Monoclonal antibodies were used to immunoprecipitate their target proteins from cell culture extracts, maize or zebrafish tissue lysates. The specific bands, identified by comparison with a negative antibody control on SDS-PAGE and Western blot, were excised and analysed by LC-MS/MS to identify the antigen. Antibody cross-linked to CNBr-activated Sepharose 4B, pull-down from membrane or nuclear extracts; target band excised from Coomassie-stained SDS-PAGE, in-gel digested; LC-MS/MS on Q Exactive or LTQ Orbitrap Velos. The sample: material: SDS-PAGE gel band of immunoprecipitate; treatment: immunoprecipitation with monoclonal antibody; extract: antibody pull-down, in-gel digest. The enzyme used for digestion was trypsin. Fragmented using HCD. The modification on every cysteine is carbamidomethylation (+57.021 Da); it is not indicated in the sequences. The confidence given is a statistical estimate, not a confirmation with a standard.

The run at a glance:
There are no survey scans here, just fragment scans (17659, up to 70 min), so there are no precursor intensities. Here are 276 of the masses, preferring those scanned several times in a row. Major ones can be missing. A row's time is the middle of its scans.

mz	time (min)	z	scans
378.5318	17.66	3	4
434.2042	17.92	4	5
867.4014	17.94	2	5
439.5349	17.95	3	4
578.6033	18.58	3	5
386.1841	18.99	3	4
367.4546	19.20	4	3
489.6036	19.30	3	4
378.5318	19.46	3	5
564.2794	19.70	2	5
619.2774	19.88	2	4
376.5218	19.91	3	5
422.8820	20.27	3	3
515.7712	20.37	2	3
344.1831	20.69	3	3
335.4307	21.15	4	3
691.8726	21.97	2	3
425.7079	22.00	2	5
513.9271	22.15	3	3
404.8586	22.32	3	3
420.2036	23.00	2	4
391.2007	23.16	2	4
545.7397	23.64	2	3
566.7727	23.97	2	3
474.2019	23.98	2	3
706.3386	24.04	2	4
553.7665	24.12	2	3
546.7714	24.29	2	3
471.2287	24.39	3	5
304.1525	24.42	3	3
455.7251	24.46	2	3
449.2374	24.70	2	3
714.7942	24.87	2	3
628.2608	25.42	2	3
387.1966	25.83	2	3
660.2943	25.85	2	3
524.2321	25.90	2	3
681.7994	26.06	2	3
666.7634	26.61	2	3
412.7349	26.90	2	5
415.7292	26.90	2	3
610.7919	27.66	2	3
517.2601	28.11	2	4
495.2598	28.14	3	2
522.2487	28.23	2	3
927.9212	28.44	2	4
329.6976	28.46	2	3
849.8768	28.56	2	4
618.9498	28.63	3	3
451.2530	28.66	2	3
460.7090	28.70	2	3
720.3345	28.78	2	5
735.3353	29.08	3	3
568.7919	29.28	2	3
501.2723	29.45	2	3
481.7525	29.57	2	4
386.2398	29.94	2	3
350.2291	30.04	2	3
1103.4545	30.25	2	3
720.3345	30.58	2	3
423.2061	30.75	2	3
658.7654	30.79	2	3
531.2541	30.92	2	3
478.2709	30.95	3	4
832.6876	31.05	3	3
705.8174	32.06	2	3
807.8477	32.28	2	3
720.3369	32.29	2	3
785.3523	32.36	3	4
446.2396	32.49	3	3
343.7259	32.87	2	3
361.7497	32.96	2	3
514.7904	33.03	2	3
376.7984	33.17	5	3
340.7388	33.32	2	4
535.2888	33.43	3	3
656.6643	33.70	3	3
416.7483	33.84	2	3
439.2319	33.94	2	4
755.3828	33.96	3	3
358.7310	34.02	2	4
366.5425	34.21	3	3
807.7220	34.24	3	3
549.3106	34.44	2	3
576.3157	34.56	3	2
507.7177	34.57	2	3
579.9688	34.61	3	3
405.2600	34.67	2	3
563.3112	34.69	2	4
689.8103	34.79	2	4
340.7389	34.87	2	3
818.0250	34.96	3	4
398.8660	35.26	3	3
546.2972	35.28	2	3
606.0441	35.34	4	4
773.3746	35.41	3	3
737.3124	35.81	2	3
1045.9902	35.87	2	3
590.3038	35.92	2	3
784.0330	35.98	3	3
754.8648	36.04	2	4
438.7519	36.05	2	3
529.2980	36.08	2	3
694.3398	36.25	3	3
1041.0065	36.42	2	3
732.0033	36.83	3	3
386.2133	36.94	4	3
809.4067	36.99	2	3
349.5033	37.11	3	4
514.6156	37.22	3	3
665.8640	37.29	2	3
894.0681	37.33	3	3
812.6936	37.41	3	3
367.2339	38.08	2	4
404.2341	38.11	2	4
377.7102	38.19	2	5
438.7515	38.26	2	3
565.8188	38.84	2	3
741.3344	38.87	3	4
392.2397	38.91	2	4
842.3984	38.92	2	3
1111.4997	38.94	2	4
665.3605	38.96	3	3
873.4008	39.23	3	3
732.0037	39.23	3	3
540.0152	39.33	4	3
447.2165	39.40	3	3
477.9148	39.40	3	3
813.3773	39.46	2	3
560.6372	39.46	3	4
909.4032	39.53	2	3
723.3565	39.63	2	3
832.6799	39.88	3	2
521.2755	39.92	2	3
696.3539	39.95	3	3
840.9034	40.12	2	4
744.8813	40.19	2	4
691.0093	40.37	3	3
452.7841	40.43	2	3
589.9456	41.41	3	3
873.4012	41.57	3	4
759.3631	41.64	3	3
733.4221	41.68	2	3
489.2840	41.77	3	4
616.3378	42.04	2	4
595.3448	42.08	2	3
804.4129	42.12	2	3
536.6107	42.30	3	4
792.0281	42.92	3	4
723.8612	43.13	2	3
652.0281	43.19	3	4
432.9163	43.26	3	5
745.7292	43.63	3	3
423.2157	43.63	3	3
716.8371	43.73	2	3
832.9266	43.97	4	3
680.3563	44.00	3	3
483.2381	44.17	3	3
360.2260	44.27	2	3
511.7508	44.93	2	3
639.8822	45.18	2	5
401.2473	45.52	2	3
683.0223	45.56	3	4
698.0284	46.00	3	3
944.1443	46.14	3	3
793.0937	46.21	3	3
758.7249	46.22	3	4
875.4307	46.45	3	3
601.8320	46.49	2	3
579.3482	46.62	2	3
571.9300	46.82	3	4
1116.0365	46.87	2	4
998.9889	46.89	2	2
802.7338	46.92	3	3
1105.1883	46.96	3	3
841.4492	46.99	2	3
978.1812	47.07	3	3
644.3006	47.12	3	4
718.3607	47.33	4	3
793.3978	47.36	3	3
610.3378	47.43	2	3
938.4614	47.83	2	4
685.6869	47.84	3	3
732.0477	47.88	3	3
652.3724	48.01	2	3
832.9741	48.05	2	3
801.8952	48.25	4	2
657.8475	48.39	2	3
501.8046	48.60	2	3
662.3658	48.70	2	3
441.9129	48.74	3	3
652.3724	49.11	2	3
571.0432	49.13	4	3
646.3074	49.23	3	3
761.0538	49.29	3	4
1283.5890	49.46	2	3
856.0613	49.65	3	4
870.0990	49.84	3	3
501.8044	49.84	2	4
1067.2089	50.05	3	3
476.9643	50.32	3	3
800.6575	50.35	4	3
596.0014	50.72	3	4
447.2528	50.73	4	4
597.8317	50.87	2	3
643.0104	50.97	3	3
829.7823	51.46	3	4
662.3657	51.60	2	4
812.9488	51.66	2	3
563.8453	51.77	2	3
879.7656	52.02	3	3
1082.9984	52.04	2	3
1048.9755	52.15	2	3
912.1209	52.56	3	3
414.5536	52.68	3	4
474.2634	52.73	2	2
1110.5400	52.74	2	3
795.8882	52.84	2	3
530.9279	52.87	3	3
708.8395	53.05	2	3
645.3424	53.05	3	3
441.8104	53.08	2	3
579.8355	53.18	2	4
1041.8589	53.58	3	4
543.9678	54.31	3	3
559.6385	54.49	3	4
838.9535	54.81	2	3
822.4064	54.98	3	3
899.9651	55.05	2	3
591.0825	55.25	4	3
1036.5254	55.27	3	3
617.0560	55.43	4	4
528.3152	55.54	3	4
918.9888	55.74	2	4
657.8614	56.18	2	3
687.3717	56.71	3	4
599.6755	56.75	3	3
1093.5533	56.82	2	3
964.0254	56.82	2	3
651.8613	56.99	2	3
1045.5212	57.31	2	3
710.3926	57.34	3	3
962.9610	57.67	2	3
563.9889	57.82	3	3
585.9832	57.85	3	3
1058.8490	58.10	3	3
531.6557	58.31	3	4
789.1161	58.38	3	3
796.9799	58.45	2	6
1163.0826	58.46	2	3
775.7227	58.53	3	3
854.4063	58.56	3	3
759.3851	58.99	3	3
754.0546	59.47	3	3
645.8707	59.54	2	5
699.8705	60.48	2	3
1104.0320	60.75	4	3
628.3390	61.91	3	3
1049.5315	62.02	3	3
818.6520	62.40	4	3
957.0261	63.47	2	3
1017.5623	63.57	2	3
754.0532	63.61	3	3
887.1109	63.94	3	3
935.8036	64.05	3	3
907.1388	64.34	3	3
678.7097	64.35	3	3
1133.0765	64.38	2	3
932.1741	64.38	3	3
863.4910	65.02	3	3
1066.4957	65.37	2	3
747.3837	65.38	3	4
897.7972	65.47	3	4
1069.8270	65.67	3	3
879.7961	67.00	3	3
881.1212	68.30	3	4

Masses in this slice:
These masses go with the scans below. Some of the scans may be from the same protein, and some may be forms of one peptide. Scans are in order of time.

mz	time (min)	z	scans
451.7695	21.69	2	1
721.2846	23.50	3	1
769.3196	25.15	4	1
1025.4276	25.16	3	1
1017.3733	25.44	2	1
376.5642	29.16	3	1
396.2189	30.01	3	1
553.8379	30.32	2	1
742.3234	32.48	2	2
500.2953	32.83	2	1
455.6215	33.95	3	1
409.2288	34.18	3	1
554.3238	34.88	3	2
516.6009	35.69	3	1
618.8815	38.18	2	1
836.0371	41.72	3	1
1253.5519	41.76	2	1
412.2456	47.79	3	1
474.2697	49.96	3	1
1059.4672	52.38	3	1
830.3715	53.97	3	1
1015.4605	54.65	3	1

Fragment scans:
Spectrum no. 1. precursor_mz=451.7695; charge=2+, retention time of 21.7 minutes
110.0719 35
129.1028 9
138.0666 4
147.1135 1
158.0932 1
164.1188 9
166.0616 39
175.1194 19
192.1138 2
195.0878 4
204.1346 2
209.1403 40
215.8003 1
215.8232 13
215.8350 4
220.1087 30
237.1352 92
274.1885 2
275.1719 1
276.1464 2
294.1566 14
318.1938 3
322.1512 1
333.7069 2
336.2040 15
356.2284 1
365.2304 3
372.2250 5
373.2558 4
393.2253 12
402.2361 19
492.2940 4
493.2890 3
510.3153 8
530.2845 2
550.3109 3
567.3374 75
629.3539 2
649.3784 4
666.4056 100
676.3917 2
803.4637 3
Annotated peaks: y1 +R 175.1194, y2 +V 274.1885, y3 +V 373.2558, y4 +H 510.3153, y5 +G 567.3374, y6 +V 666.4056, y6^2+ 333.7069, y7 +H 803.4637, y7^2+ 402.2361, b2 +VH 237.1352, b3 +V 336.2040, b4 +G 393.2253, b5 +H 530.2845, b6 +V 629.3539, y1-NH3 158.0932, y3-NH3 356.2284, y4-NH3 493.2890, y5-NH3 550.3109, y6-NH3 649.3784, b3-H2O 318.1938, a2 209.1403, a4 365.2304, int. GH 195.0878, int. HVG 294.1566, H immonium 110.0719
Ranking:
- VHVGHVVR, probability 0.99

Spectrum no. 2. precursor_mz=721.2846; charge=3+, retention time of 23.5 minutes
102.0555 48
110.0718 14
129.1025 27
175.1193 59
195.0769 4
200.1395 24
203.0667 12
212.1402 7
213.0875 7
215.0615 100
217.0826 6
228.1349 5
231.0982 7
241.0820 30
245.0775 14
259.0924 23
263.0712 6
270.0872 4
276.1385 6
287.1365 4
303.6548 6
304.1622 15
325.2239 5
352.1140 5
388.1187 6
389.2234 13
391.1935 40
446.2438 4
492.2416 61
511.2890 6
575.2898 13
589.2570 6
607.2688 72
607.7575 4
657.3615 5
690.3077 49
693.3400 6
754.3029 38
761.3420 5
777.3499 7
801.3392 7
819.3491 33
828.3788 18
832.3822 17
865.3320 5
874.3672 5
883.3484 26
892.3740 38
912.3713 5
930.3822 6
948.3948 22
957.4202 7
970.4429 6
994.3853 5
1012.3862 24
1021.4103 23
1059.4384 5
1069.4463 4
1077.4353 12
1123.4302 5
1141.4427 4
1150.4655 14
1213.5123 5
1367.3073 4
Annotated peaks: y1 +R 175.1193, y2 +E 304.1622, y3 +S 391.1935, y4 +T 492.2416, y5 +D 607.2688, y6 +M[Oxidation] 754.3029, y7 +E 883.3484, y8 +E 1012.3862, y9 +E 1141.4427, b2 +KM[Oxidation] 276.1385, b3 +L 389.2234, b4 +G 446.2438, b5 +E 575.2898, b6 +D 690.3077, b7 +S 777.3499, b8 +D 892.3740, b9 +E 1021.4103, b10 +E 1150.4655, y2-NH3 287.1365, y5-H2O 589.2570, y7-CH4SO 819.3491, y7-H2O 865.3320, y8-CH4SO 948.3948, y9-CH4SO 1077.4353, y9-H2O 1123.4302, b2-CH4SO 212.1402, b3-CH4SO 325.2239, b5-CH4SO 511.2890, b8-CH4SO 828.3788, b8-H2O 874.3672, b9-CH4SO 957.4202, int. DS 203.0667, int. DT 217.0826, int. EE-CO 231.0982, int. EE-H2O 241.0820, int. ED 245.0775, int. EE 259.0924, int. M[Oxidation]D 263.0712, E immonium 102.0555
Ranking:
- KM[Oxidation]LGEDSDEEEEM[Oxidation]DTSER, probability 0.99

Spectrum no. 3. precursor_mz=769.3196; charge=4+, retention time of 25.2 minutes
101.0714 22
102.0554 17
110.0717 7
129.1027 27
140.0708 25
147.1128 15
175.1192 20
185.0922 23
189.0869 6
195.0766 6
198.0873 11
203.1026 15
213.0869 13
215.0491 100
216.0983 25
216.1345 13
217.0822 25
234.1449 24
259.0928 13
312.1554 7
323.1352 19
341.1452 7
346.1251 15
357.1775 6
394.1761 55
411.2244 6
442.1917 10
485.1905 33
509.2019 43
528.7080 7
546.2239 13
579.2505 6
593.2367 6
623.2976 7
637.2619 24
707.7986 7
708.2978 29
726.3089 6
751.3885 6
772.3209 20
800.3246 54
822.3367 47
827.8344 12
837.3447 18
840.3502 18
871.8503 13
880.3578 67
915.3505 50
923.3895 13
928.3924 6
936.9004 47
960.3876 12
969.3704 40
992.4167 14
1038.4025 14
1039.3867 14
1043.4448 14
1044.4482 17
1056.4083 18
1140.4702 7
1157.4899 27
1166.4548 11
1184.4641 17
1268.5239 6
Annotated peaks: y1 +K 147.1128, y2 +S 234.1449, y3 +C 394.1761, y4 +D 509.2019, y5 +Q 637.2619, y6 +Y 800.3246, y7 +D 915.3505, y8 +K 1043.4448, y9 +N 1157.4899, y9^2+ 579.2505, y11^2+ +EQ 707.7986, y12^2+ +E 772.3209, y14^2+ +SE 880.3578, y15^2+ +L 936.9004, y17^2+ +SQ 1044.4482, b6 726.3089, b7 +N 840.3502, y1-H2O 129.1027, y2-H2O 216.1345, y9-NH3 1140.4702, y10-NH3 1268.5239, y13-H2O^2+ 827.8344, y14-NH3^2+ 871.8503, y15-NH3^2+ 928.3924, y16-NH3^2+ 992.4167, b2-H2O 213.0869, b3-H2O 341.1452, b4-H2O 442.1917, b6-H2O 708.2978, b7-H2O 822.3367, b8-CH4SO 923.3895, b8-H2O 969.3704, b8-H2O^2+ 485.1905, b9-H2O 1056.4083, b9-H2O^2+ 528.7080, b10-H2O 1184.4641, a1 102.0554, a2 203.1026, int. SE-CO 189.0869, int. SQ-H2O 198.0873, int. SQ 216.0983, int. SE 217.0822, int. EE 259.0928, int. SEE 346.1251, Q immonium 101.0714, H immonium 110.0717
Ranking:
- ETQTHENM[Oxidation]SQLSEEEQNKDYQDCSK, probability 0.99

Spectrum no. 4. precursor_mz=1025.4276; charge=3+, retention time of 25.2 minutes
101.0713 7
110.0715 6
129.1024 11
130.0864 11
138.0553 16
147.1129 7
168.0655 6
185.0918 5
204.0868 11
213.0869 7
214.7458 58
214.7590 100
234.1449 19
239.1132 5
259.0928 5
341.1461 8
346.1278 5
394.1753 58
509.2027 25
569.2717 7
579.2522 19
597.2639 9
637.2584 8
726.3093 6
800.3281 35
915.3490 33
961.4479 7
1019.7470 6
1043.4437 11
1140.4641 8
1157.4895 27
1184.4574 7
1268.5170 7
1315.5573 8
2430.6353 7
Same neutral mass as scan 3, at another charge and at about the same time. The peaks in common include scan 3's y3, y4, y5, y6, y7, y8, y9 and y9^2+.
Annotated peaks: y1 +K 147.1129, y2 +S 234.1449, y3 +C 394.1753, y4 +D 509.2027, y5 +Q 637.2584, y6 +Y 800.3281, y7 +D 915.3490, y8 +K 1043.4437, y9 +N 1157.4895, y9^2+ 579.2522, b5 597.2639, b6 +E 726.3093, b11 1315.5573, y1-H2O 129.1024, y1-NH3 130.0864, y9-NH3 1140.4641, y10-NH3 1268.5170, b2-H2O 213.0869, b3-H2O 341.1461, b10-H2O 1184.4574, a5 569.2717, precursor-NH3^3+ 1019.7470, int. TH 239.1132, int. EE 259.0928, Q immonium 101.0713, H immonium 110.0715
Ranking:
- ETQTHENM[Oxidation]SQLSEEEQNKDYQDCSK, probability 0.99

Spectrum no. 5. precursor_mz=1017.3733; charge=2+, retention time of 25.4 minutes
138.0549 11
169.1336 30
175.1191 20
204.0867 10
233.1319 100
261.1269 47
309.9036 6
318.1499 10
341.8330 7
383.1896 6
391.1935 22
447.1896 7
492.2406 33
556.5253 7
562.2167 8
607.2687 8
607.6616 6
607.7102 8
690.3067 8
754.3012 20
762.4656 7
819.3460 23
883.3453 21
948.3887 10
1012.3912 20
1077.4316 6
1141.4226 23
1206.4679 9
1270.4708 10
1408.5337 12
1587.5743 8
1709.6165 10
Against scan 2, the neutral mass is about 128.10 Da lighter. The peaks in common include scan 2's y1, y3, y4, y5, y6, y7, y8 and y9. Shifted by that mass: that scan's b3 to 261.1269 (b2 here), b4 to 318.1499 (b3 here), b5 to 447.1896 (b4 here), b6 to 562.2167 (b5 here).
Annotated peaks: y1 +R 175.1191, y3 +SE 391.1935, y4 +T 492.2406, y5 +D 607.2687, y6 +M[Oxidation] 754.3012, y7 +E 883.3453, y8 +E 1012.3912, y9 +E 1141.4226, y10 +E 1270.4708, y13 +DSD 1587.5743, b2 +M[Oxidation]L 261.1269, b3 +G 318.1499, b4 +E 447.1896, b5 +D 562.2167, y6-CH4SO 690.3067, y7-CH4SO 819.3460, y8-CH4SO 948.3887, y9-CH4SO 1077.4316, y10-CH4SO 1206.4679, y12-CH4SO 1408.5337, y15-CH4SO 1709.6165, b4-CH4SO 383.1896, a2 233.1319
Ranking:
- M[Oxidation]LGEDSDEEEEM[Oxidation]DTSER, probability 0.99

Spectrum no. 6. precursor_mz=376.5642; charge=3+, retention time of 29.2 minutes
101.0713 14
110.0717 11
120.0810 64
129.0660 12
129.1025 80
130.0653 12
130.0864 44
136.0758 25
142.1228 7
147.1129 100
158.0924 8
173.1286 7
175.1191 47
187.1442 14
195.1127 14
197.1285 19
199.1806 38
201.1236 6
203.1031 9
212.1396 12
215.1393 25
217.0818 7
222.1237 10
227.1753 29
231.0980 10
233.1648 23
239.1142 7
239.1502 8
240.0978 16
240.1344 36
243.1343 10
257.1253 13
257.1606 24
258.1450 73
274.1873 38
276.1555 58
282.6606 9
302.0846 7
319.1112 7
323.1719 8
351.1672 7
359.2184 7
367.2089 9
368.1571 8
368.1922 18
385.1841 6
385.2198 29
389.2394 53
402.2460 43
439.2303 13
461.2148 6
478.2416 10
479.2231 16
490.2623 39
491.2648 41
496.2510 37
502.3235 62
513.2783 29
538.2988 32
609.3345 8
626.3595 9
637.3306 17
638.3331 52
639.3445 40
Annotated peaks: y1 +K 147.1129, y2 +E 276.1555, y3 +L 389.2394, y4 +L 502.3235, b2 +KQ 257.1606, b3 +Q 385.2198, b4 +Q 513.2783, b5 +I 626.3595, y1-H2O 129.1025, y1-NH3 130.0864, y2-H2O 258.1450, b2-H2O 239.1502, b2-NH3 240.1344, b2-H2O^2+ 120.0810, b3-H2O 367.2089, b3-NH3 368.1922, b4-NH3 496.2510, b5-NH3 609.3345, int. IL-CO 199.1806, int. LE-CO 215.1393, int. IL 227.1753, int. LE 243.1343, int. QQ 257.1253, int. QQQ 385.1841, Q immonium 101.0713
Ranking:
- KQQQILLEK, probability 0.99

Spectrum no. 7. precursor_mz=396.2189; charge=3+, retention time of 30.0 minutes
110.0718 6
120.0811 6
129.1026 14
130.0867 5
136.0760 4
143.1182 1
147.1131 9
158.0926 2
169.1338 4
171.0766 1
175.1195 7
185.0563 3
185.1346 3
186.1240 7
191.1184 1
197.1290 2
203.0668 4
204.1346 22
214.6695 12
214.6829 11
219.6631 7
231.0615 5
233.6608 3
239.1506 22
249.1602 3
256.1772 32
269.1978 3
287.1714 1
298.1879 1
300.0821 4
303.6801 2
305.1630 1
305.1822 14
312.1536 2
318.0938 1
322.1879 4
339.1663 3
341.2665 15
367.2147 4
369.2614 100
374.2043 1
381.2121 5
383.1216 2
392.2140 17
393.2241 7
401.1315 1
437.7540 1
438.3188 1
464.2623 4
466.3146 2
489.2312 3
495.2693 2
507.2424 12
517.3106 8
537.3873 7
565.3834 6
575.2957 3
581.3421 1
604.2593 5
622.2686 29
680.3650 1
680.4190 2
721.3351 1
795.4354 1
Annotated peaks: y1 +K 147.1131, y2 +G 204.1346, y3 +T 305.1822, y4 +S 392.2140, y5 +D 507.2424, y6 +D 622.2686, y7 +V 721.3351, b2 +VR 256.1772, b3 +L 369.2614, b3^2+ 185.1346, b4 +P 466.3146, b4^2+ 233.6608, b5 +V 565.3834, b7 +DD 795.4354, y1-H2O 129.1026, y1-NH3 130.0867, y2-H2O 186.1240, y3-H2O 287.1714, y4-H2O 374.2043, y5-H2O 489.2312, y6-H2O 604.2593, b2-NH3 239.1506, b2-NH3^2+ 120.0811, a3 341.2665, a4 438.3188, a5 537.3873, int. PV-CO 169.1338, int. DS-H2O 185.0563, int. PV 197.1290, int. DS 203.0668, int. DD 231.0615, int. DDS-H2O 300.0821, int. PVD 312.1536, int. DDS 318.0938
Ranking:
- VRLPVDDSTGK, probability 0.99

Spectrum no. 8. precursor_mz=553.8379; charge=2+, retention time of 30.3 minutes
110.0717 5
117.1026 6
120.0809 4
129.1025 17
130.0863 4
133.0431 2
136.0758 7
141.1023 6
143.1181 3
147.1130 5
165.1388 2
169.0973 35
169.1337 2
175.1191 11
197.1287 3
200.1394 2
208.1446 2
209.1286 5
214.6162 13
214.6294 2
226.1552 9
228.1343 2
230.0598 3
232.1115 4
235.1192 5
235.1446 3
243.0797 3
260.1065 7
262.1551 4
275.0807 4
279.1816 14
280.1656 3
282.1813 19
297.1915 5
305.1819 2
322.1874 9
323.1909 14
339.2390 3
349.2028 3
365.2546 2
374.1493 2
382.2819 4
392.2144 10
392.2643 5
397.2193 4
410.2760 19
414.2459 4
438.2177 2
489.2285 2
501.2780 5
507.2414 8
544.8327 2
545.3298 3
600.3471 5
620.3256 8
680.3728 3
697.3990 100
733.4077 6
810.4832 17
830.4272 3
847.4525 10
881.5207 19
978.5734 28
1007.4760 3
Annotated peaks: y1 +R 175.1191, y4 +PAA 414.2459, y5 +S 501.2780, y6 +V 600.3471, y7 +P 697.3990, y7^2+ 349.2028, y8 +L 810.4832, y9 +A 881.5207, y10 +P 978.5734, b2 +KP 226.1552, b3 +A 297.1915, b4 +L 410.2760, y4-NH3 397.2193, y7-NH3 680.3728, b2-H2O 208.1446, b2-NH3 209.1286, b3-H2O 279.1816, b3-NH3 280.1656, b4-H2O 392.2643, a4 382.2819, precursor-H2O^2+ 544.8327, precursor-NH3^2+ 545.3298, int. PA-CO 141.1023, int. PA 169.0973, int. PV-CO 169.1337, int. PV 197.1287, int. PAL 282.1813
Ranking:
- KPALPVSPAAR, probability 0.99
Probable co-eluting peptide: VCNLIDSGTK [z=2] - y1 147.1130, b2 260.1065, y3 305.1819, b3 374.1493, y4 392.2144, y5 507.2414, y6 620.3256, y7 733.4077, y8 847.4525, y9 1007.4760

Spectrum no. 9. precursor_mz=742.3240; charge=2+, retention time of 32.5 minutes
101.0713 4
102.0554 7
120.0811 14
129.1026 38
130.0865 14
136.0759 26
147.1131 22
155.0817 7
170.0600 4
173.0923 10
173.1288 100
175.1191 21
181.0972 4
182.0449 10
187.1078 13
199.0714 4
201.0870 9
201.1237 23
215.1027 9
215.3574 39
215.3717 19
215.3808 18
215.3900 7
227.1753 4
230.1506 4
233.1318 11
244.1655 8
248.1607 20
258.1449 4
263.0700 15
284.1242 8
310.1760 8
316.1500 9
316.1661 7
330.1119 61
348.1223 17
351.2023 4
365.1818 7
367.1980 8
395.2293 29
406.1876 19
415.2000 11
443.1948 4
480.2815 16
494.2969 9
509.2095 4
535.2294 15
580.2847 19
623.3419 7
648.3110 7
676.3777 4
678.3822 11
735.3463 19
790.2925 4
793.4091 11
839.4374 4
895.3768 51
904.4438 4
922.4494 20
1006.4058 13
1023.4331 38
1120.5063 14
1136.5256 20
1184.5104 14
Annotated peaks: y1 +R 175.1191, y3 +AC 406.1876, y4 +E 535.2294, y5 +L 648.3110, y6 +S 735.3463, y7 +C 895.3768, y8 +Q 1023.4331, y9 +I 1136.5256, b2 +EA 201.0870, b3 +M[Oxidation] 348.1223, y8-NH3 1006.4058, b3-CH4SO 284.1242, b3-H2O 330.1119, b4-H2O 443.1948, a1 102.0554, a2 173.0923, Q immonium 101.0713
Ranking:
- EAM[Oxidation]IQCSLEACR, probability 0.99

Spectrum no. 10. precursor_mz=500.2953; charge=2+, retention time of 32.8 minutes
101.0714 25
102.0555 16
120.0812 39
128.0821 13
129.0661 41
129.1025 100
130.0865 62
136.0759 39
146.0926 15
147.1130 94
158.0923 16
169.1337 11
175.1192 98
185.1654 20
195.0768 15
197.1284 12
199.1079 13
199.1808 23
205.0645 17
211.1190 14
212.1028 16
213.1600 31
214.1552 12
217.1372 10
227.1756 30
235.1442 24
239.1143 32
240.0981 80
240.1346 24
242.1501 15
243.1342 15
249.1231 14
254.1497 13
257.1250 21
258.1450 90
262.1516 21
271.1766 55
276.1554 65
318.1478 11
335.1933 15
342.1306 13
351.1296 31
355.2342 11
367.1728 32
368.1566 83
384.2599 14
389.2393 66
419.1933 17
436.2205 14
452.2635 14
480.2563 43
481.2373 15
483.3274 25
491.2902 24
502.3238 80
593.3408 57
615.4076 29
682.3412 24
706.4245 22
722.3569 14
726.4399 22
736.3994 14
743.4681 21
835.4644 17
Against scan 6, this peptide measures about 128.09 Da lighter. Recurring here: that scan's y1, y2, y3 and y4. Shifted by that mass: that scan's b3 to 257.1250 (b2 here).
Annotated peaks: y1 +K 147.1130, y2 +E 276.1554, y3 +L 389.2393, y4 +L 502.3238, y5 +I 615.4076, y6 +Q 743.4681, b2 +QQ 257.1250, y1-H2O 129.1025, y1-NH3 130.0865, y2-H2O 258.1450, y6-NH3 726.4399, b2-H2O 239.1143, b2-NH3 240.0981, b3-H2O 367.1728, b3-NH3 368.1566, b4-H2O 480.2563, b4-NH3 481.2373, b5-H2O 593.3408, b6-H2O 706.4245, b7-H2O 835.4644, a1 101.0714, precursor-H2O^2+ 491.2902, int. IL-CO 199.1808, int. QI-CO 214.1552, int. IL 227.1756, int. QI 242.1501, int. LE 243.1342, int. QIL 355.2342, E immonium 102.0555
Ranking:
- QQQILLEK, probability 0.99

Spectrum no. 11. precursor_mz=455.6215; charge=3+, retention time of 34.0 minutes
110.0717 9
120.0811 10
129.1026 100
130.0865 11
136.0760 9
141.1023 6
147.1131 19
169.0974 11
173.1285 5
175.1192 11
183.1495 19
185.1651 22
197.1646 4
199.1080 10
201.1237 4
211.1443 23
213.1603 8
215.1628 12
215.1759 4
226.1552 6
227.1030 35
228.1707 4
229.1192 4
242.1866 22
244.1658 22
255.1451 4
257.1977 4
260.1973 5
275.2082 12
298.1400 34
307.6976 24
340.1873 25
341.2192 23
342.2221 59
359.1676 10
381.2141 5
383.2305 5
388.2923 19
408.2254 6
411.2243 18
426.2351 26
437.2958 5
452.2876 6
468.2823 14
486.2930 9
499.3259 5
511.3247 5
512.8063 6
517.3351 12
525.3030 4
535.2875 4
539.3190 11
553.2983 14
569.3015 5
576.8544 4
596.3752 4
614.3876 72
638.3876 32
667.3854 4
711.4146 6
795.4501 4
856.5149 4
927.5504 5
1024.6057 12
Annotated peaks: y1 +K 147.1131, y2 +K 275.2082, y3 +L 388.2923, y4 +E 517.3351, y5 +P 614.3876, y5^2+ 307.6976, y7 +EI 856.5149, y8 +A 927.5504, y9 +P 1024.6057, y9^2+ 512.8063, y10^2+ +K 576.8544, b2 +IV 213.1603, b6 638.3876, y1-H2O 129.1026, y1-NH3 130.0865, y2-H2O 257.1977, y4-H2O 499.3259, y5-H2O 596.3752, b4-NH3^2+ 211.1443, a2 185.1651, int. PAE 298.1400, int. EIP 340.1873, int. PAEI 411.2243, int. KPAE 426.2351, int. PELK 468.2823
Ranking:
- IVKPAEIPELKK, probability 0.99

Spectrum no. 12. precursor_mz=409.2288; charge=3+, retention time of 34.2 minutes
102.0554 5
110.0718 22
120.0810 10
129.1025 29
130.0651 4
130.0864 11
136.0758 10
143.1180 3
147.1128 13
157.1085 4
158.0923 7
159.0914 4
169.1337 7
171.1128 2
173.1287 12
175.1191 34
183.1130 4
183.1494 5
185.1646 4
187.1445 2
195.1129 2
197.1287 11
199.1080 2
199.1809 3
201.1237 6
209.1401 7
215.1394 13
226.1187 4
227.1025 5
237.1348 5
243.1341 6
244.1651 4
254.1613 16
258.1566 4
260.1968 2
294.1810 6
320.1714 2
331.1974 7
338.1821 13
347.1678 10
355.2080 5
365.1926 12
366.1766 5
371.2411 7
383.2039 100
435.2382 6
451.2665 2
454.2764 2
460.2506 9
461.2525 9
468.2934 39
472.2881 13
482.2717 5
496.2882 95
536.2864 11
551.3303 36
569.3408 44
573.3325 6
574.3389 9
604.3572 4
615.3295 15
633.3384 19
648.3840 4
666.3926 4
Annotated peaks: y1 +R 175.1191, y3 +LM[Oxidation] 435.2382, y4 +T 536.2864, y5 +P 633.3384, b2 +RP 254.1613, b3 +E 383.2039, b4 +L 496.2882, y1-H2O 157.1085, y1-NH3 158.0923, y2-CH4SO 258.1566, y3-CH4SO 371.2411, y4-CH4SO 472.2881, y5-CH4SO 569.3408, y5-H2O 615.3295, y6-CH4SO 666.3926, b2-NH3 237.1348, b3-H2O 365.1926, b3-NH3 366.1766, a3 355.2080, a4 468.2934, int. PT-CO 171.1128, int. TL-CO 187.1445, int. PP 195.1129, int. TL-H2O 197.1287, int. PT 199.1080, int. TL 215.1394, int. PE 227.1025, int. EL 243.1341, E immonium 102.0554
Ranking:
- RPELPPTLM[Oxidation]R, probability 0.99

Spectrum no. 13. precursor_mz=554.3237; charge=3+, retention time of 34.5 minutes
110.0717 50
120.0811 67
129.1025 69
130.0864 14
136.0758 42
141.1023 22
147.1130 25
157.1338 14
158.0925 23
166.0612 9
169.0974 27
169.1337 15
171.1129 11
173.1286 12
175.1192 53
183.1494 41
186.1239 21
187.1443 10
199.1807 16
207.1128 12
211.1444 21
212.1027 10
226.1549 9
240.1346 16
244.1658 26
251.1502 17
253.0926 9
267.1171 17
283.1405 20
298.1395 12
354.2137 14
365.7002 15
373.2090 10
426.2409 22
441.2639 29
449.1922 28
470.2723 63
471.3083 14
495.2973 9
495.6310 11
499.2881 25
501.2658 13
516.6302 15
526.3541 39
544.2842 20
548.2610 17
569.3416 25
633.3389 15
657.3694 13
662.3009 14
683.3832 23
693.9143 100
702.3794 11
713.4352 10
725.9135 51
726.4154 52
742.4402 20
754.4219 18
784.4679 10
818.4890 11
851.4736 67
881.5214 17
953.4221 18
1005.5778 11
Against scan 12, the neutral mass is about 435.28 Da heavier. Shared peaks include that scan's y1 and y5. Moved by the same mass: scan 12's b3 to 818.4890 (b7 here).
Annotated peaks: y1 +R 175.1192, y5 633.3389, y6^2+ +P 365.7002, y12^2+ 725.9135, y13^3+ +P 516.6302, b2 +LP 211.1444, b7 818.4890, y1-NH3 158.0925, y5-CH4SO 569.3416, y9-CH4SO 1005.5778, y12-CH4SO^2+ 693.9143, a2 183.1494, y12^2+ iso1 726.4154
Ranking:
- LPPKRPELPPTLM[Oxidation]R, probability 0.90

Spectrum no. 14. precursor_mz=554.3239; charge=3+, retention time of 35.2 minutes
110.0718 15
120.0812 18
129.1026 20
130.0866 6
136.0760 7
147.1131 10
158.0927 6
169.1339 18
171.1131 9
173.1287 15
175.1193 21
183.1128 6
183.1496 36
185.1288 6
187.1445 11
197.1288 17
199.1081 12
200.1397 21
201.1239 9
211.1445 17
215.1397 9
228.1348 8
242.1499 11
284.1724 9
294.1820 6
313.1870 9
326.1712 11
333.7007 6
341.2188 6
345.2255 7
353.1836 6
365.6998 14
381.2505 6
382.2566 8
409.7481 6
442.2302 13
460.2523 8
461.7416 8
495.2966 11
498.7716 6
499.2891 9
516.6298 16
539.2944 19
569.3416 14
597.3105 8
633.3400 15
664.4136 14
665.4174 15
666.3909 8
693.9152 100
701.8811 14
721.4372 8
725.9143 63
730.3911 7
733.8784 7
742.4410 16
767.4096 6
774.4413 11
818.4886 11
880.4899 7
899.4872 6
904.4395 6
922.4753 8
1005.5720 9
Same precursor as scan 13. The peaks in common include that scan's b2, b7, y1, y5, y6^2+, y12^2+ and y13^3+.
Annotated peaks: y1 +R 175.1193, y5 633.3400, y6 +P 730.3911, y6^2+ 365.6998, y12^2+ 725.9143, y13^2+ +P 774.4413, y13^3+ 516.6298, b2 +LP 211.1445, b6^2+ 345.2255, b7 +E 818.4886, b7^2+ 409.7481, y1-NH3 158.0927, y5-CH4SO 569.3416, y6-CH4SO 666.3909, y6-CH4SO^2+ 333.7007, y9-CH4SO 1005.5720, y12-CH4SO^2+ 693.9152, y13-CH4SO^2+ 742.4410, a2 183.1496, int. PKR 382.2566, int. PKRPEL 721.4372
Ranking:
- LPPKRPELPPTLM[Oxidation]R, probability 0.99

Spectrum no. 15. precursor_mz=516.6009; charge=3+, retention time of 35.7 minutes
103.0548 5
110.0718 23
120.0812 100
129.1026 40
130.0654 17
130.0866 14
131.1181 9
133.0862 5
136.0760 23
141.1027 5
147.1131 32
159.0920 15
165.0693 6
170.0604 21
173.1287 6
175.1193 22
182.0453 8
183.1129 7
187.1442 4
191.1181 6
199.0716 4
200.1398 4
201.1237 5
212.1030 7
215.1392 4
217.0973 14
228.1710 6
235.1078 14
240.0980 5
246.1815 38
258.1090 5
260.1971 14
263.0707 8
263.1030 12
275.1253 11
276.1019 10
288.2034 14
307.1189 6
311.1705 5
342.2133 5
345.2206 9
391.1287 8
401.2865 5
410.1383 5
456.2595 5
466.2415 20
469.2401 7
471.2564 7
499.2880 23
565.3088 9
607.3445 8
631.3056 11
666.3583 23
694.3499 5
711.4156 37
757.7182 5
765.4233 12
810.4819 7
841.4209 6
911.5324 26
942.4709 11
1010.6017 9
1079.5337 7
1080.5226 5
Annotated peaks: y1 +K 147.1131, y2 +V 246.1815, y6 711.4156, y7 +V 810.4819, y8 +T 911.5324, y9 +V 1010.6017, b2 +FD 263.1030, b3 +M[Oxidation] 410.1383, y1-H2O 129.1026, y1-NH3 130.0866, y2-H2O 228.1710, a2 235.1078, int. DM[Oxidation]Q 391.1287, int. PRPD 466.2415, int. PRPDV 565.3088, F immonium 120.0812
Ranking:
- FDM[Oxidation]QVTVPRPDVK, probability 0.99

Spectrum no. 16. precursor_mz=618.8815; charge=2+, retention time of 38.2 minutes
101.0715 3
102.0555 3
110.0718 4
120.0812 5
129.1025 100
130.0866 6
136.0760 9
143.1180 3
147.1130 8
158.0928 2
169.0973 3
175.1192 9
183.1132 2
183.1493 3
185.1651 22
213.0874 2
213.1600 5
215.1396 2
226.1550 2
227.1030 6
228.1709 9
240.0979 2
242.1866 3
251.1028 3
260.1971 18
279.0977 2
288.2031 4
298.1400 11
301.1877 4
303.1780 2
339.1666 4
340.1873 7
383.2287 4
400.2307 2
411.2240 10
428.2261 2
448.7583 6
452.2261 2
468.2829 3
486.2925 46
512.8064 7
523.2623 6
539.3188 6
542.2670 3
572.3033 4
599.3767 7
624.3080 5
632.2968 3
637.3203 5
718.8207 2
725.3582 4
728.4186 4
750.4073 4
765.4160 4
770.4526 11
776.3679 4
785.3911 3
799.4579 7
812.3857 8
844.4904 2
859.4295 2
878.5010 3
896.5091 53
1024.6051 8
Compared with scan 11, the neutral mass is about 128.09 Da lighter. Shared peaks include that scan's b2 and y1. Moved by the same mass: that scan's y3 to 260.1971 (y2 here), y5 to 486.2925 (y4 here), y7 to 728.4186 (y6 here), y8 to 799.4579 (y7 here), y9 to 896.5091 (y8 here).
Annotated peaks: y1 +K 147.1130, y2 +L 260.1971, y4 +PE 486.2925, y5 +I 599.3767, y6 +E 728.4186, y7 +A 799.4579, y7^2+ 400.2307, y8 +P 896.5091, y8^2+ 448.7583, y9 +K 1024.6051, y9^2+ 512.8064, b2 +IV 213.1600, y1-H2O 129.1025, y1-NH3 130.0866, y2-H2O 242.1866, y4-H2O 468.2829, y8-H2O 878.5010, a2 185.1651, int. PA 169.0973, int. KP 226.1550, int. PE 227.1030, int. VK 228.1709, int. PAE 298.1400, int. EIP 340.1873, int. PAEI 411.2240, int. PAEIPE 637.3203, E immonium 102.0555
Ranking:
- IVKPAEIPELK, probability 0.99

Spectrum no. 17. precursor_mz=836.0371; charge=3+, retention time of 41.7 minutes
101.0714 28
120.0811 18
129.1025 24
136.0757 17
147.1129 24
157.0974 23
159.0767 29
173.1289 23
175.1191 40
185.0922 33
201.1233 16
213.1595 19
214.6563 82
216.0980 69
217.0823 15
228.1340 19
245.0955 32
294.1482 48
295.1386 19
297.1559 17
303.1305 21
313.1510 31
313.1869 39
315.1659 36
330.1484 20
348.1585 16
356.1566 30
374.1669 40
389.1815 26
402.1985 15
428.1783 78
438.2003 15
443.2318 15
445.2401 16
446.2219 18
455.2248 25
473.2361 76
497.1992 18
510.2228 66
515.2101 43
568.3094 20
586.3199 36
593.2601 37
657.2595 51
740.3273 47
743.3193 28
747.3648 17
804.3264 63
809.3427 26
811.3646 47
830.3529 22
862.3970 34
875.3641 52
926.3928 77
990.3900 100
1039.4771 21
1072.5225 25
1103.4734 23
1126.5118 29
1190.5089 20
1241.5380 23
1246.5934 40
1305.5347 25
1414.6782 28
Annotated peaks: y1 +K 147.1129, y2 +M[Oxidation] 294.1482, y4 +SE 510.2228, y5 +M[Oxidation] 657.2595, y6 +F 804.3264, y7 +A 875.3641, y8 +D 990.3900, y9 +L 1103.4734, y10 +S 1190.5089, y11 +D 1305.5347, y14^2+ +PSQ 809.3427, b2 +AS 159.0767, b4 +SQ 374.1669, b5 +V 473.2361, b6 +L 586.3199, y1-H2O 129.1025, y4-CH4SO 446.2219, y5-CH4SO 593.2601, y6-CH4SO 740.3273, y7-CH4SO 811.3646, y8-CH4SO 926.3928, y9-CH4SO 1039.4771, y10-CH4SO 1126.5118, y11-CH4SO 1241.5380, b4-H2O 356.1566, b5-H2O 455.2248, b6-H2O 568.3094, a5 445.2401, int. PSQ-H2O 295.1386, int. SQV-H2O 297.1559, int. SSQ 303.1305, int. PSQ 313.1510, int. SQV 315.1659, int. SSQV 402.1985, int. PSQD 428.1783, int. PSQDS 515.2101, Q immonium 101.0714, F immonium 120.0811
Ranking:
- ASSQVLSESPSQDSLDAFM[Oxidation]SEM[Oxidation]K, probability 0.99

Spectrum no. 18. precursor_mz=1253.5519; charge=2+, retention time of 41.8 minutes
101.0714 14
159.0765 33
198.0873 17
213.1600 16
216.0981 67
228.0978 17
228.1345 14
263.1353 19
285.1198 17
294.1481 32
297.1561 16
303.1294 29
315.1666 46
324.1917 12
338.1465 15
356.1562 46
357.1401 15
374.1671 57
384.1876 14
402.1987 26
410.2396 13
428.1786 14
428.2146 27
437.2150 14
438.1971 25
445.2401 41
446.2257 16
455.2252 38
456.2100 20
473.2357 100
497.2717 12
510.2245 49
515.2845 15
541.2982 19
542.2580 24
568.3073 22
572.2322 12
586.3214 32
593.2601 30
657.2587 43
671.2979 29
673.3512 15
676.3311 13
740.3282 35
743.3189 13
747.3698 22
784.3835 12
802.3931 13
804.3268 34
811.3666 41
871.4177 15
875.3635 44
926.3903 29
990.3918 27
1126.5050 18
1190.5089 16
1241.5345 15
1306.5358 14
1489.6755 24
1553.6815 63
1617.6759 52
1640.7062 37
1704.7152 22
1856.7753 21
The same neutral mass as scan 17, at another charge and at about the same time. Shared peaks include that scan's b6, y2, y4, y5, y6, y7, y8 and y10.
Annotated peaks: y2 +M[Oxidation]K 294.1481, y4 +SE 510.2245, y5 +M[Oxidation] 657.2587, y6 +F 804.3268, y7 +A 875.3635, y8 +D 990.3918, y10 +SL 1190.5089, y14 1617.6759, y15 +S 1704.7152, b2 +AS 159.0765, b4 +SQ 374.1671, b5 +V 473.2357, b6 +L 586.3214, b7 +S 673.3512, b8 +E 802.3931, y4-CH4SO 446.2257, y5-CH4SO 593.2601, y6-CH4SO 740.3282, y7-CH4SO 811.3666, y8-CH4SO 926.3903, y10-CH4SO 1126.5050, y11-CH4SO 1241.5345, y14-CH4SO 1553.6815, y15-CH4SO 1640.7062, y17-CH4SO 1856.7753, b3-H2O 228.0978, b4-H2O 356.1562, b4-NH3 357.1401, b5-H2O 455.2252, b5-NH3 456.2100, b6-H2O 568.3073, b8-H2O 784.3835, b9-H2O 871.4177, a5 445.2401, int. SQ-H2O 198.0873, int. VL 213.1600, int. SQ 216.0981, int. QV 228.1345, int. SSQ-H2O 285.1198, int. SQV-H2O 297.1561, int. SSQ 303.1294, int. SQV 315.1666, int. SSQV 402.1987, int. PSQD 428.1786, Q immonium 101.0714
Ranking:
- ASSQVLSESPSQDSLDAFM[Oxidation]SEM[Oxidation]K, probability 0.99

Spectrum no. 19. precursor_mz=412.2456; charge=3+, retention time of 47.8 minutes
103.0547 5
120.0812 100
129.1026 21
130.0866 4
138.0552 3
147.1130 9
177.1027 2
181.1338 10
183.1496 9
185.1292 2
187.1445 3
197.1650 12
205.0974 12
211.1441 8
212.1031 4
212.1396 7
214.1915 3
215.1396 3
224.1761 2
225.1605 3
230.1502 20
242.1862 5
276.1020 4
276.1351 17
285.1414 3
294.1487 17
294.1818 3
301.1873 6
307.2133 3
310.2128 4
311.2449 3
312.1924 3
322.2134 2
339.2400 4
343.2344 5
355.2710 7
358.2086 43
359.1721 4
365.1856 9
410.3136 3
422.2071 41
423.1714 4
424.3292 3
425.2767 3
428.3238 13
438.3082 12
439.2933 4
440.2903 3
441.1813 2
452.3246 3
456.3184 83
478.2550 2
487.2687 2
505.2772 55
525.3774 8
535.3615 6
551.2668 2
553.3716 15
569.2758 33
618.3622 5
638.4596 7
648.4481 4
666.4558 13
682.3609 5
Annotated peaks: y1 +K 147.1130, y2 +M[Oxidation] 294.1487, y3 +A 365.1856, y4 +G 422.2071, y5 +F 569.2758, y5^2+ 285.1414, y6 +L 682.3609, b2 +KL 242.1862, b3 +T 343.2344, b4 +L 456.3184, b5 +P 553.3716, b6 +L 666.4558, y1-H2O 129.1026, y1-NH3 130.0866, y2-CH4SO 230.1502, y3-CH4SO 301.1873, y4-CH4SO 358.2086, y5-CH4SO 505.2772, y6-CH4SO 618.3622, b2-H2O 224.1761, b2-NH3 225.1605, b4-H2O 438.3082, b4-NH3 439.2933, b5-H2O 535.3615, b6-H2O 648.4481, a2 214.1915, a4 428.3238, a5 525.3774, a6 638.4596, int. FG-CO 177.1027, int. LP-CO 183.1496, int. LT-CO 187.1445, int. FG 205.0974, int. LP 211.1441, int. LT 215.1396, int. GAM[Oxidation] 276.1020, int. FGA 276.1351, int. TLP-H2O 294.1818, int. TLP 312.1924, int. FGAM[Oxidation] 423.1714, int. LTLP 425.2767, F immonium 120.0812
Ranking:
- KLTLPLFGAM[Oxidation]K, probability 0.99

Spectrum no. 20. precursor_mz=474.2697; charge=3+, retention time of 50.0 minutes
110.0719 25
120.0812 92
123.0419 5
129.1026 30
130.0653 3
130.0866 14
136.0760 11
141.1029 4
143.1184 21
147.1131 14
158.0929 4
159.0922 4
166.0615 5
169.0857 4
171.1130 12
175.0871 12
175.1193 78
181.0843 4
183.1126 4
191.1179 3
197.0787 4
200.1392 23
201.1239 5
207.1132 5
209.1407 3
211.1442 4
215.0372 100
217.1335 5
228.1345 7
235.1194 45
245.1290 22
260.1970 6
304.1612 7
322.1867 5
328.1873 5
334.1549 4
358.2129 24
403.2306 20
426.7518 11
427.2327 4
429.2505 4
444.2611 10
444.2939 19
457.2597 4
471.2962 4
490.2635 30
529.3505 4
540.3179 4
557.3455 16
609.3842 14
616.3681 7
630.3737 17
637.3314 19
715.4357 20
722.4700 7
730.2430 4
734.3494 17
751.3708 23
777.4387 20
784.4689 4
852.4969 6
Annotated peaks: y1 +R 175.1193, y2 +E 304.1612, y3 +V 403.2306, y4 +S 490.2635, y5 +F 637.3314, y6 +N 751.3708, b2 +KA 200.1392, b4 +PF 444.2611, b5 +L 557.3455, b7 +LN 784.4689, y1-NH3 158.0929, y6-NH3 734.3494, b2-NH3 183.1126, b4-NH3 427.2327, b5-NH3 540.3179, a5 529.3505, int. PFL 358.2129, int. APFL 429.2505, int. PFLL 471.2962, F immonium 120.0812
Ranking:
- KAPFLLNFSVER, probability 0.99

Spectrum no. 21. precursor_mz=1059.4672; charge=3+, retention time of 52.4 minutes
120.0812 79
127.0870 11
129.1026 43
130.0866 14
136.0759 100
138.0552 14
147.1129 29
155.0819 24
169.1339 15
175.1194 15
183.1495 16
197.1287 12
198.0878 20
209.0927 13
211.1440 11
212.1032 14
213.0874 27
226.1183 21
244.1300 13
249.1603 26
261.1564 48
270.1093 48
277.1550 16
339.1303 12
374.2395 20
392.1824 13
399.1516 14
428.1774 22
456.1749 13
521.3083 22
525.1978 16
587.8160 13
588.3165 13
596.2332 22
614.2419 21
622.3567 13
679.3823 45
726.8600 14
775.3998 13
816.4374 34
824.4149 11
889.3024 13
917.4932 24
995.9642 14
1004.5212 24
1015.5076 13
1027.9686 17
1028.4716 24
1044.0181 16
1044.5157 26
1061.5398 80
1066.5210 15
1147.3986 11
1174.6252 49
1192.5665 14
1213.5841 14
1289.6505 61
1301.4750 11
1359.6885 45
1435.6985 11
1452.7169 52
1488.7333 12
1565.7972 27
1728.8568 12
Annotated peaks: y1 +K 147.1129, y2 +N 261.1564, y3 +L 374.2395, y4 +F 521.3083, y5 +T 622.3567, y6 +G 679.3823, y7 +H 816.4374, y8 +T 917.4932, y9 +S 1004.5212, y10 +G 1061.5398, y11 +L 1174.6252, y11^2+ 587.8160, y12 +D 1289.6505, y13 +Y 1452.7169, y13^2+ 726.8600, y14 +L 1565.7972, y15 +Y 1728.8568, y18^2+ +PGF 1015.5076, y19^2+ +G 1044.0181, b5 428.1774, b7 +GE 614.2419, b9 +CD 889.3024, b12 +SNG 1147.3986, b14 +PG 1301.4750, y1-H2O 129.1026, y1-NH3 130.0866, y2-NH3 244.1300, y10-NH3 1044.5157, y13-NH3 1435.6985, b3-H2O 198.0878, b7-H2O 596.2332, int. GP-CO 127.0870, int. GP 155.0819, int. GPG 212.1032, int. PD 213.0874, int. YL-CO 249.1603, int. GPD 270.1093, int. YL 277.1550, int. LYD 392.1824, int. PDGE 399.1516, F immonium 120.0812, Y immonium 136.0759, y11^2+ iso1 588.3165
Ranking:
- ASGPDGECDSNGPGFYLYDLGSTHGTFLNK, probability 0.99

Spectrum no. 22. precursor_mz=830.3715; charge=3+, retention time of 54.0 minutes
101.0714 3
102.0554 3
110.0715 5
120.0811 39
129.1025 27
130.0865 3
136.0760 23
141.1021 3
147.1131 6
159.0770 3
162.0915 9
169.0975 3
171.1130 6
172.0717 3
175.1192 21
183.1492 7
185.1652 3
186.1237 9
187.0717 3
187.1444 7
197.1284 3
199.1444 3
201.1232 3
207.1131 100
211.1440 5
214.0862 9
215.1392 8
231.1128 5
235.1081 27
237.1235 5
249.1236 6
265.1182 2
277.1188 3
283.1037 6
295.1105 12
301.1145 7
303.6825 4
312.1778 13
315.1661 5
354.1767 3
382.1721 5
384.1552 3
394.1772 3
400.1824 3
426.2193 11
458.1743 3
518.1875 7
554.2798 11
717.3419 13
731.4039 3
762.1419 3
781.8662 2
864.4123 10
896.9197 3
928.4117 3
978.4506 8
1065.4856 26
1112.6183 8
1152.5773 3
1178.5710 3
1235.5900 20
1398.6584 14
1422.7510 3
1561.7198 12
Annotated peaks: y1 +R 175.1192, y2 +H 312.1778, y3 +N 426.2193, y4 +Q 554.2798, y5 +Y 717.3419, y6 +F 864.4123, y7 +N 978.4506, y8 +S 1065.4856, y9 +L 1178.5710, y10 +G 1235.5900, y11 +Y 1398.6584, y12 +Y 1561.7198, y14^2+ +FM[Oxidation] 928.4117, b2 +SF 235.1081, b5-NH3 518.1875, a2 207.1131, int. EG-CO 159.0770, int. GL 171.1130, int. GN 172.0717, int. EG 187.0717, int. LS 201.1232, int. FE-CO 249.1236, int. FE 277.1188, int. EGN-H2O 283.1037, int. FM[Oxidation] 295.1105, int. EGN 301.1145, int. LSN 315.1661, int. YYG 384.1552, int. VFM[Oxidation] 394.1772, int. EGNV 400.1824, int. FM[Oxidation]Y 458.1743, Q immonium 101.0714, E immonium 102.0554, H immonium 110.0715, F immonium 120.0811, Y immonium 136.0760
Ranking:
- SFEGNVFM[Oxidation]YYGLSNFYQNHR, probability 0.99

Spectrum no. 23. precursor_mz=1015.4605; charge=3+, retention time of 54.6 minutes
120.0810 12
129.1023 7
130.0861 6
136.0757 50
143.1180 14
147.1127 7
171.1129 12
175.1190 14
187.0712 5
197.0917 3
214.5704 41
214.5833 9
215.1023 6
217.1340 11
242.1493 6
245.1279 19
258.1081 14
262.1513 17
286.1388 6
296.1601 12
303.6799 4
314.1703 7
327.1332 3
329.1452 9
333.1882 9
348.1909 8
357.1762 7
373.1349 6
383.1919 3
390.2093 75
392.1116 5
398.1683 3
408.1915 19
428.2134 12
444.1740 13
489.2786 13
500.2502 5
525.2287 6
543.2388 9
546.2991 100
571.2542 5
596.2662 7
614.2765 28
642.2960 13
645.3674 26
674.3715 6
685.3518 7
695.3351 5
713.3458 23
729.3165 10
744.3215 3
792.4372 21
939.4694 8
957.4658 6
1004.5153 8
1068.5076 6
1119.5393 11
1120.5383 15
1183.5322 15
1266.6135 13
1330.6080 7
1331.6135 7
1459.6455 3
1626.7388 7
Annotated peaks: y1 +R 175.1190, y2 +S 262.1513, y3 +A 333.1882, y4 +G 390.2093, y5 +V 489.2786, y6 +G 546.2991, y7 +V 645.3674, y8 +F 792.4372, y9 +M[Oxidation] 939.4694, y10 +E 1068.5076, y11 +D 1183.5322, y12 +F 1330.6080, y13 +E 1459.6455, b2 +AV 171.1129, b3 +A 242.1493, b5 +GE 428.2134, b7 +AD 614.2765, b8 +V 713.3458, b10 +PF 957.4658, b11 +Y 1120.5383, y10-CH4SO 1004.5153, y11-CH4SO 1119.5393, y12-CH4SO 1266.6135, y16-CH4SO 1626.7388, b7-H2O 596.2662, b8-H2O 695.3351, a2 143.1180, a8 685.3518, int. GE 187.0712, int. DV 215.1023, int. PF-CO 217.1340, int. PF 245.1279, int. AGE 258.1081, int. ADV 286.1388, int. YY 327.1332, int. AGEA 329.1452, int. VAGE 357.1762, int. GEAD 373.1349, int. ADVP 383.1919, int. DEM[Oxidation] 392.1116, int. YYA 398.1683, int. PFY 408.1915, int. PFYY 571.2542, int. PFYYA 642.2960, F immonium 120.0810, Y immonium 136.0757, y12 iso1 1331.6135
Ranking:
- AVAGEADVPFYYASGSEFDEM[Oxidation]FVGVGASR, probability 0.95

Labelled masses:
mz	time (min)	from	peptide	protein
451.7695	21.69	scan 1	VHVGHVVR	SLC4A1AP
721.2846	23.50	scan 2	KM[Oxidation]LGEDSDEEEEM[Oxidation]DTSER	SLC4A1AP
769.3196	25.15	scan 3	ETQTHENM[Oxidation]SQLSEEEQNKDYQDCSK	SLC4A1AP
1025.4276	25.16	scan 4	ETQTHENM[Oxidation]SQLSEEEQNKDYQDCSK	SLC4A1AP
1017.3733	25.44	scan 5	M[Oxidation]LGEDSDEEEEM[Oxidation]DTSER	SLC4A1AP
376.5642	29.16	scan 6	KQQQILLEK	SLC4A1AP
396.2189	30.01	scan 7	VRLPVDDSTGK	SLC4A1AP
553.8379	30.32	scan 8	KPALPVSPAAR	SLC4A1AP
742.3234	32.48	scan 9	EAM[Oxidation]IQCSLEACR	SLC4A1AP
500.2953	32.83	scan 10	QQQILLEK	SLC4A1AP
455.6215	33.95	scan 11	IVKPAEIPELKK	SLC4A1AP
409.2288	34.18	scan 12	RPELPPTLM[Oxidation]R	SLC4A1AP
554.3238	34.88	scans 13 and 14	LPPKRPELPPTLM[Oxidation]R	SLC4A1AP
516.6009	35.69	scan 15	FDM[Oxidation]QVTVPRPDVK	YME1L1
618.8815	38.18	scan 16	IVKPAEIPELK	SLC4A1AP
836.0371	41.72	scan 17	ASSQVLSESPSQDSLDAFM[Oxidation]SEM[Oxidation]K	SLC4A1AP
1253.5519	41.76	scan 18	ASSQVLSESPSQDSLDAFM[Oxidation]SEM[Oxidation]K	SLC4A1AP
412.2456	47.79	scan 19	KLTLPLFGAM[Oxidation]K	SLC4A1AP
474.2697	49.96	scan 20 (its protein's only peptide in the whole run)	KAPFLLNFSVER	MTERF3 (rests on one peptide)
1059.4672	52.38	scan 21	ASGPDGECDSNGPGFYLYDLGSTHGTFLNK	SLC4A1AP
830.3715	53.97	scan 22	SFEGNVFM[Oxidation]YYGLSNFYQNHR	TMEM30A
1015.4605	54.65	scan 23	AVAGEADVPFYYASGSEFDEM[Oxidation]FVGVGASR	YME1L1

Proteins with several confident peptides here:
- Scans 1, 2, 3, 4, 5, 6, 7, 8, 9, 10, 11, 12, 13, 14, 16, 17, 18, 19 and 21: 16 peptides of Kanadaptin (SLC4A1AP, Q9BWU0, Homo sapiens). These scans cover residues 22-32, 163-192, 203-210, 243-269, 347-357, 371-382, 468-490, 523-534, 548-558, 573-586 and 647-671 of its 742 residues.
- Scans 15 and 23: 2 peptides of ATP-dependent zinc metalloprotease YME1L1 (YME1L1, Q96TA2, Homo sapiens). These scans cover residues 391-419 and 498-510 of its 773 residues.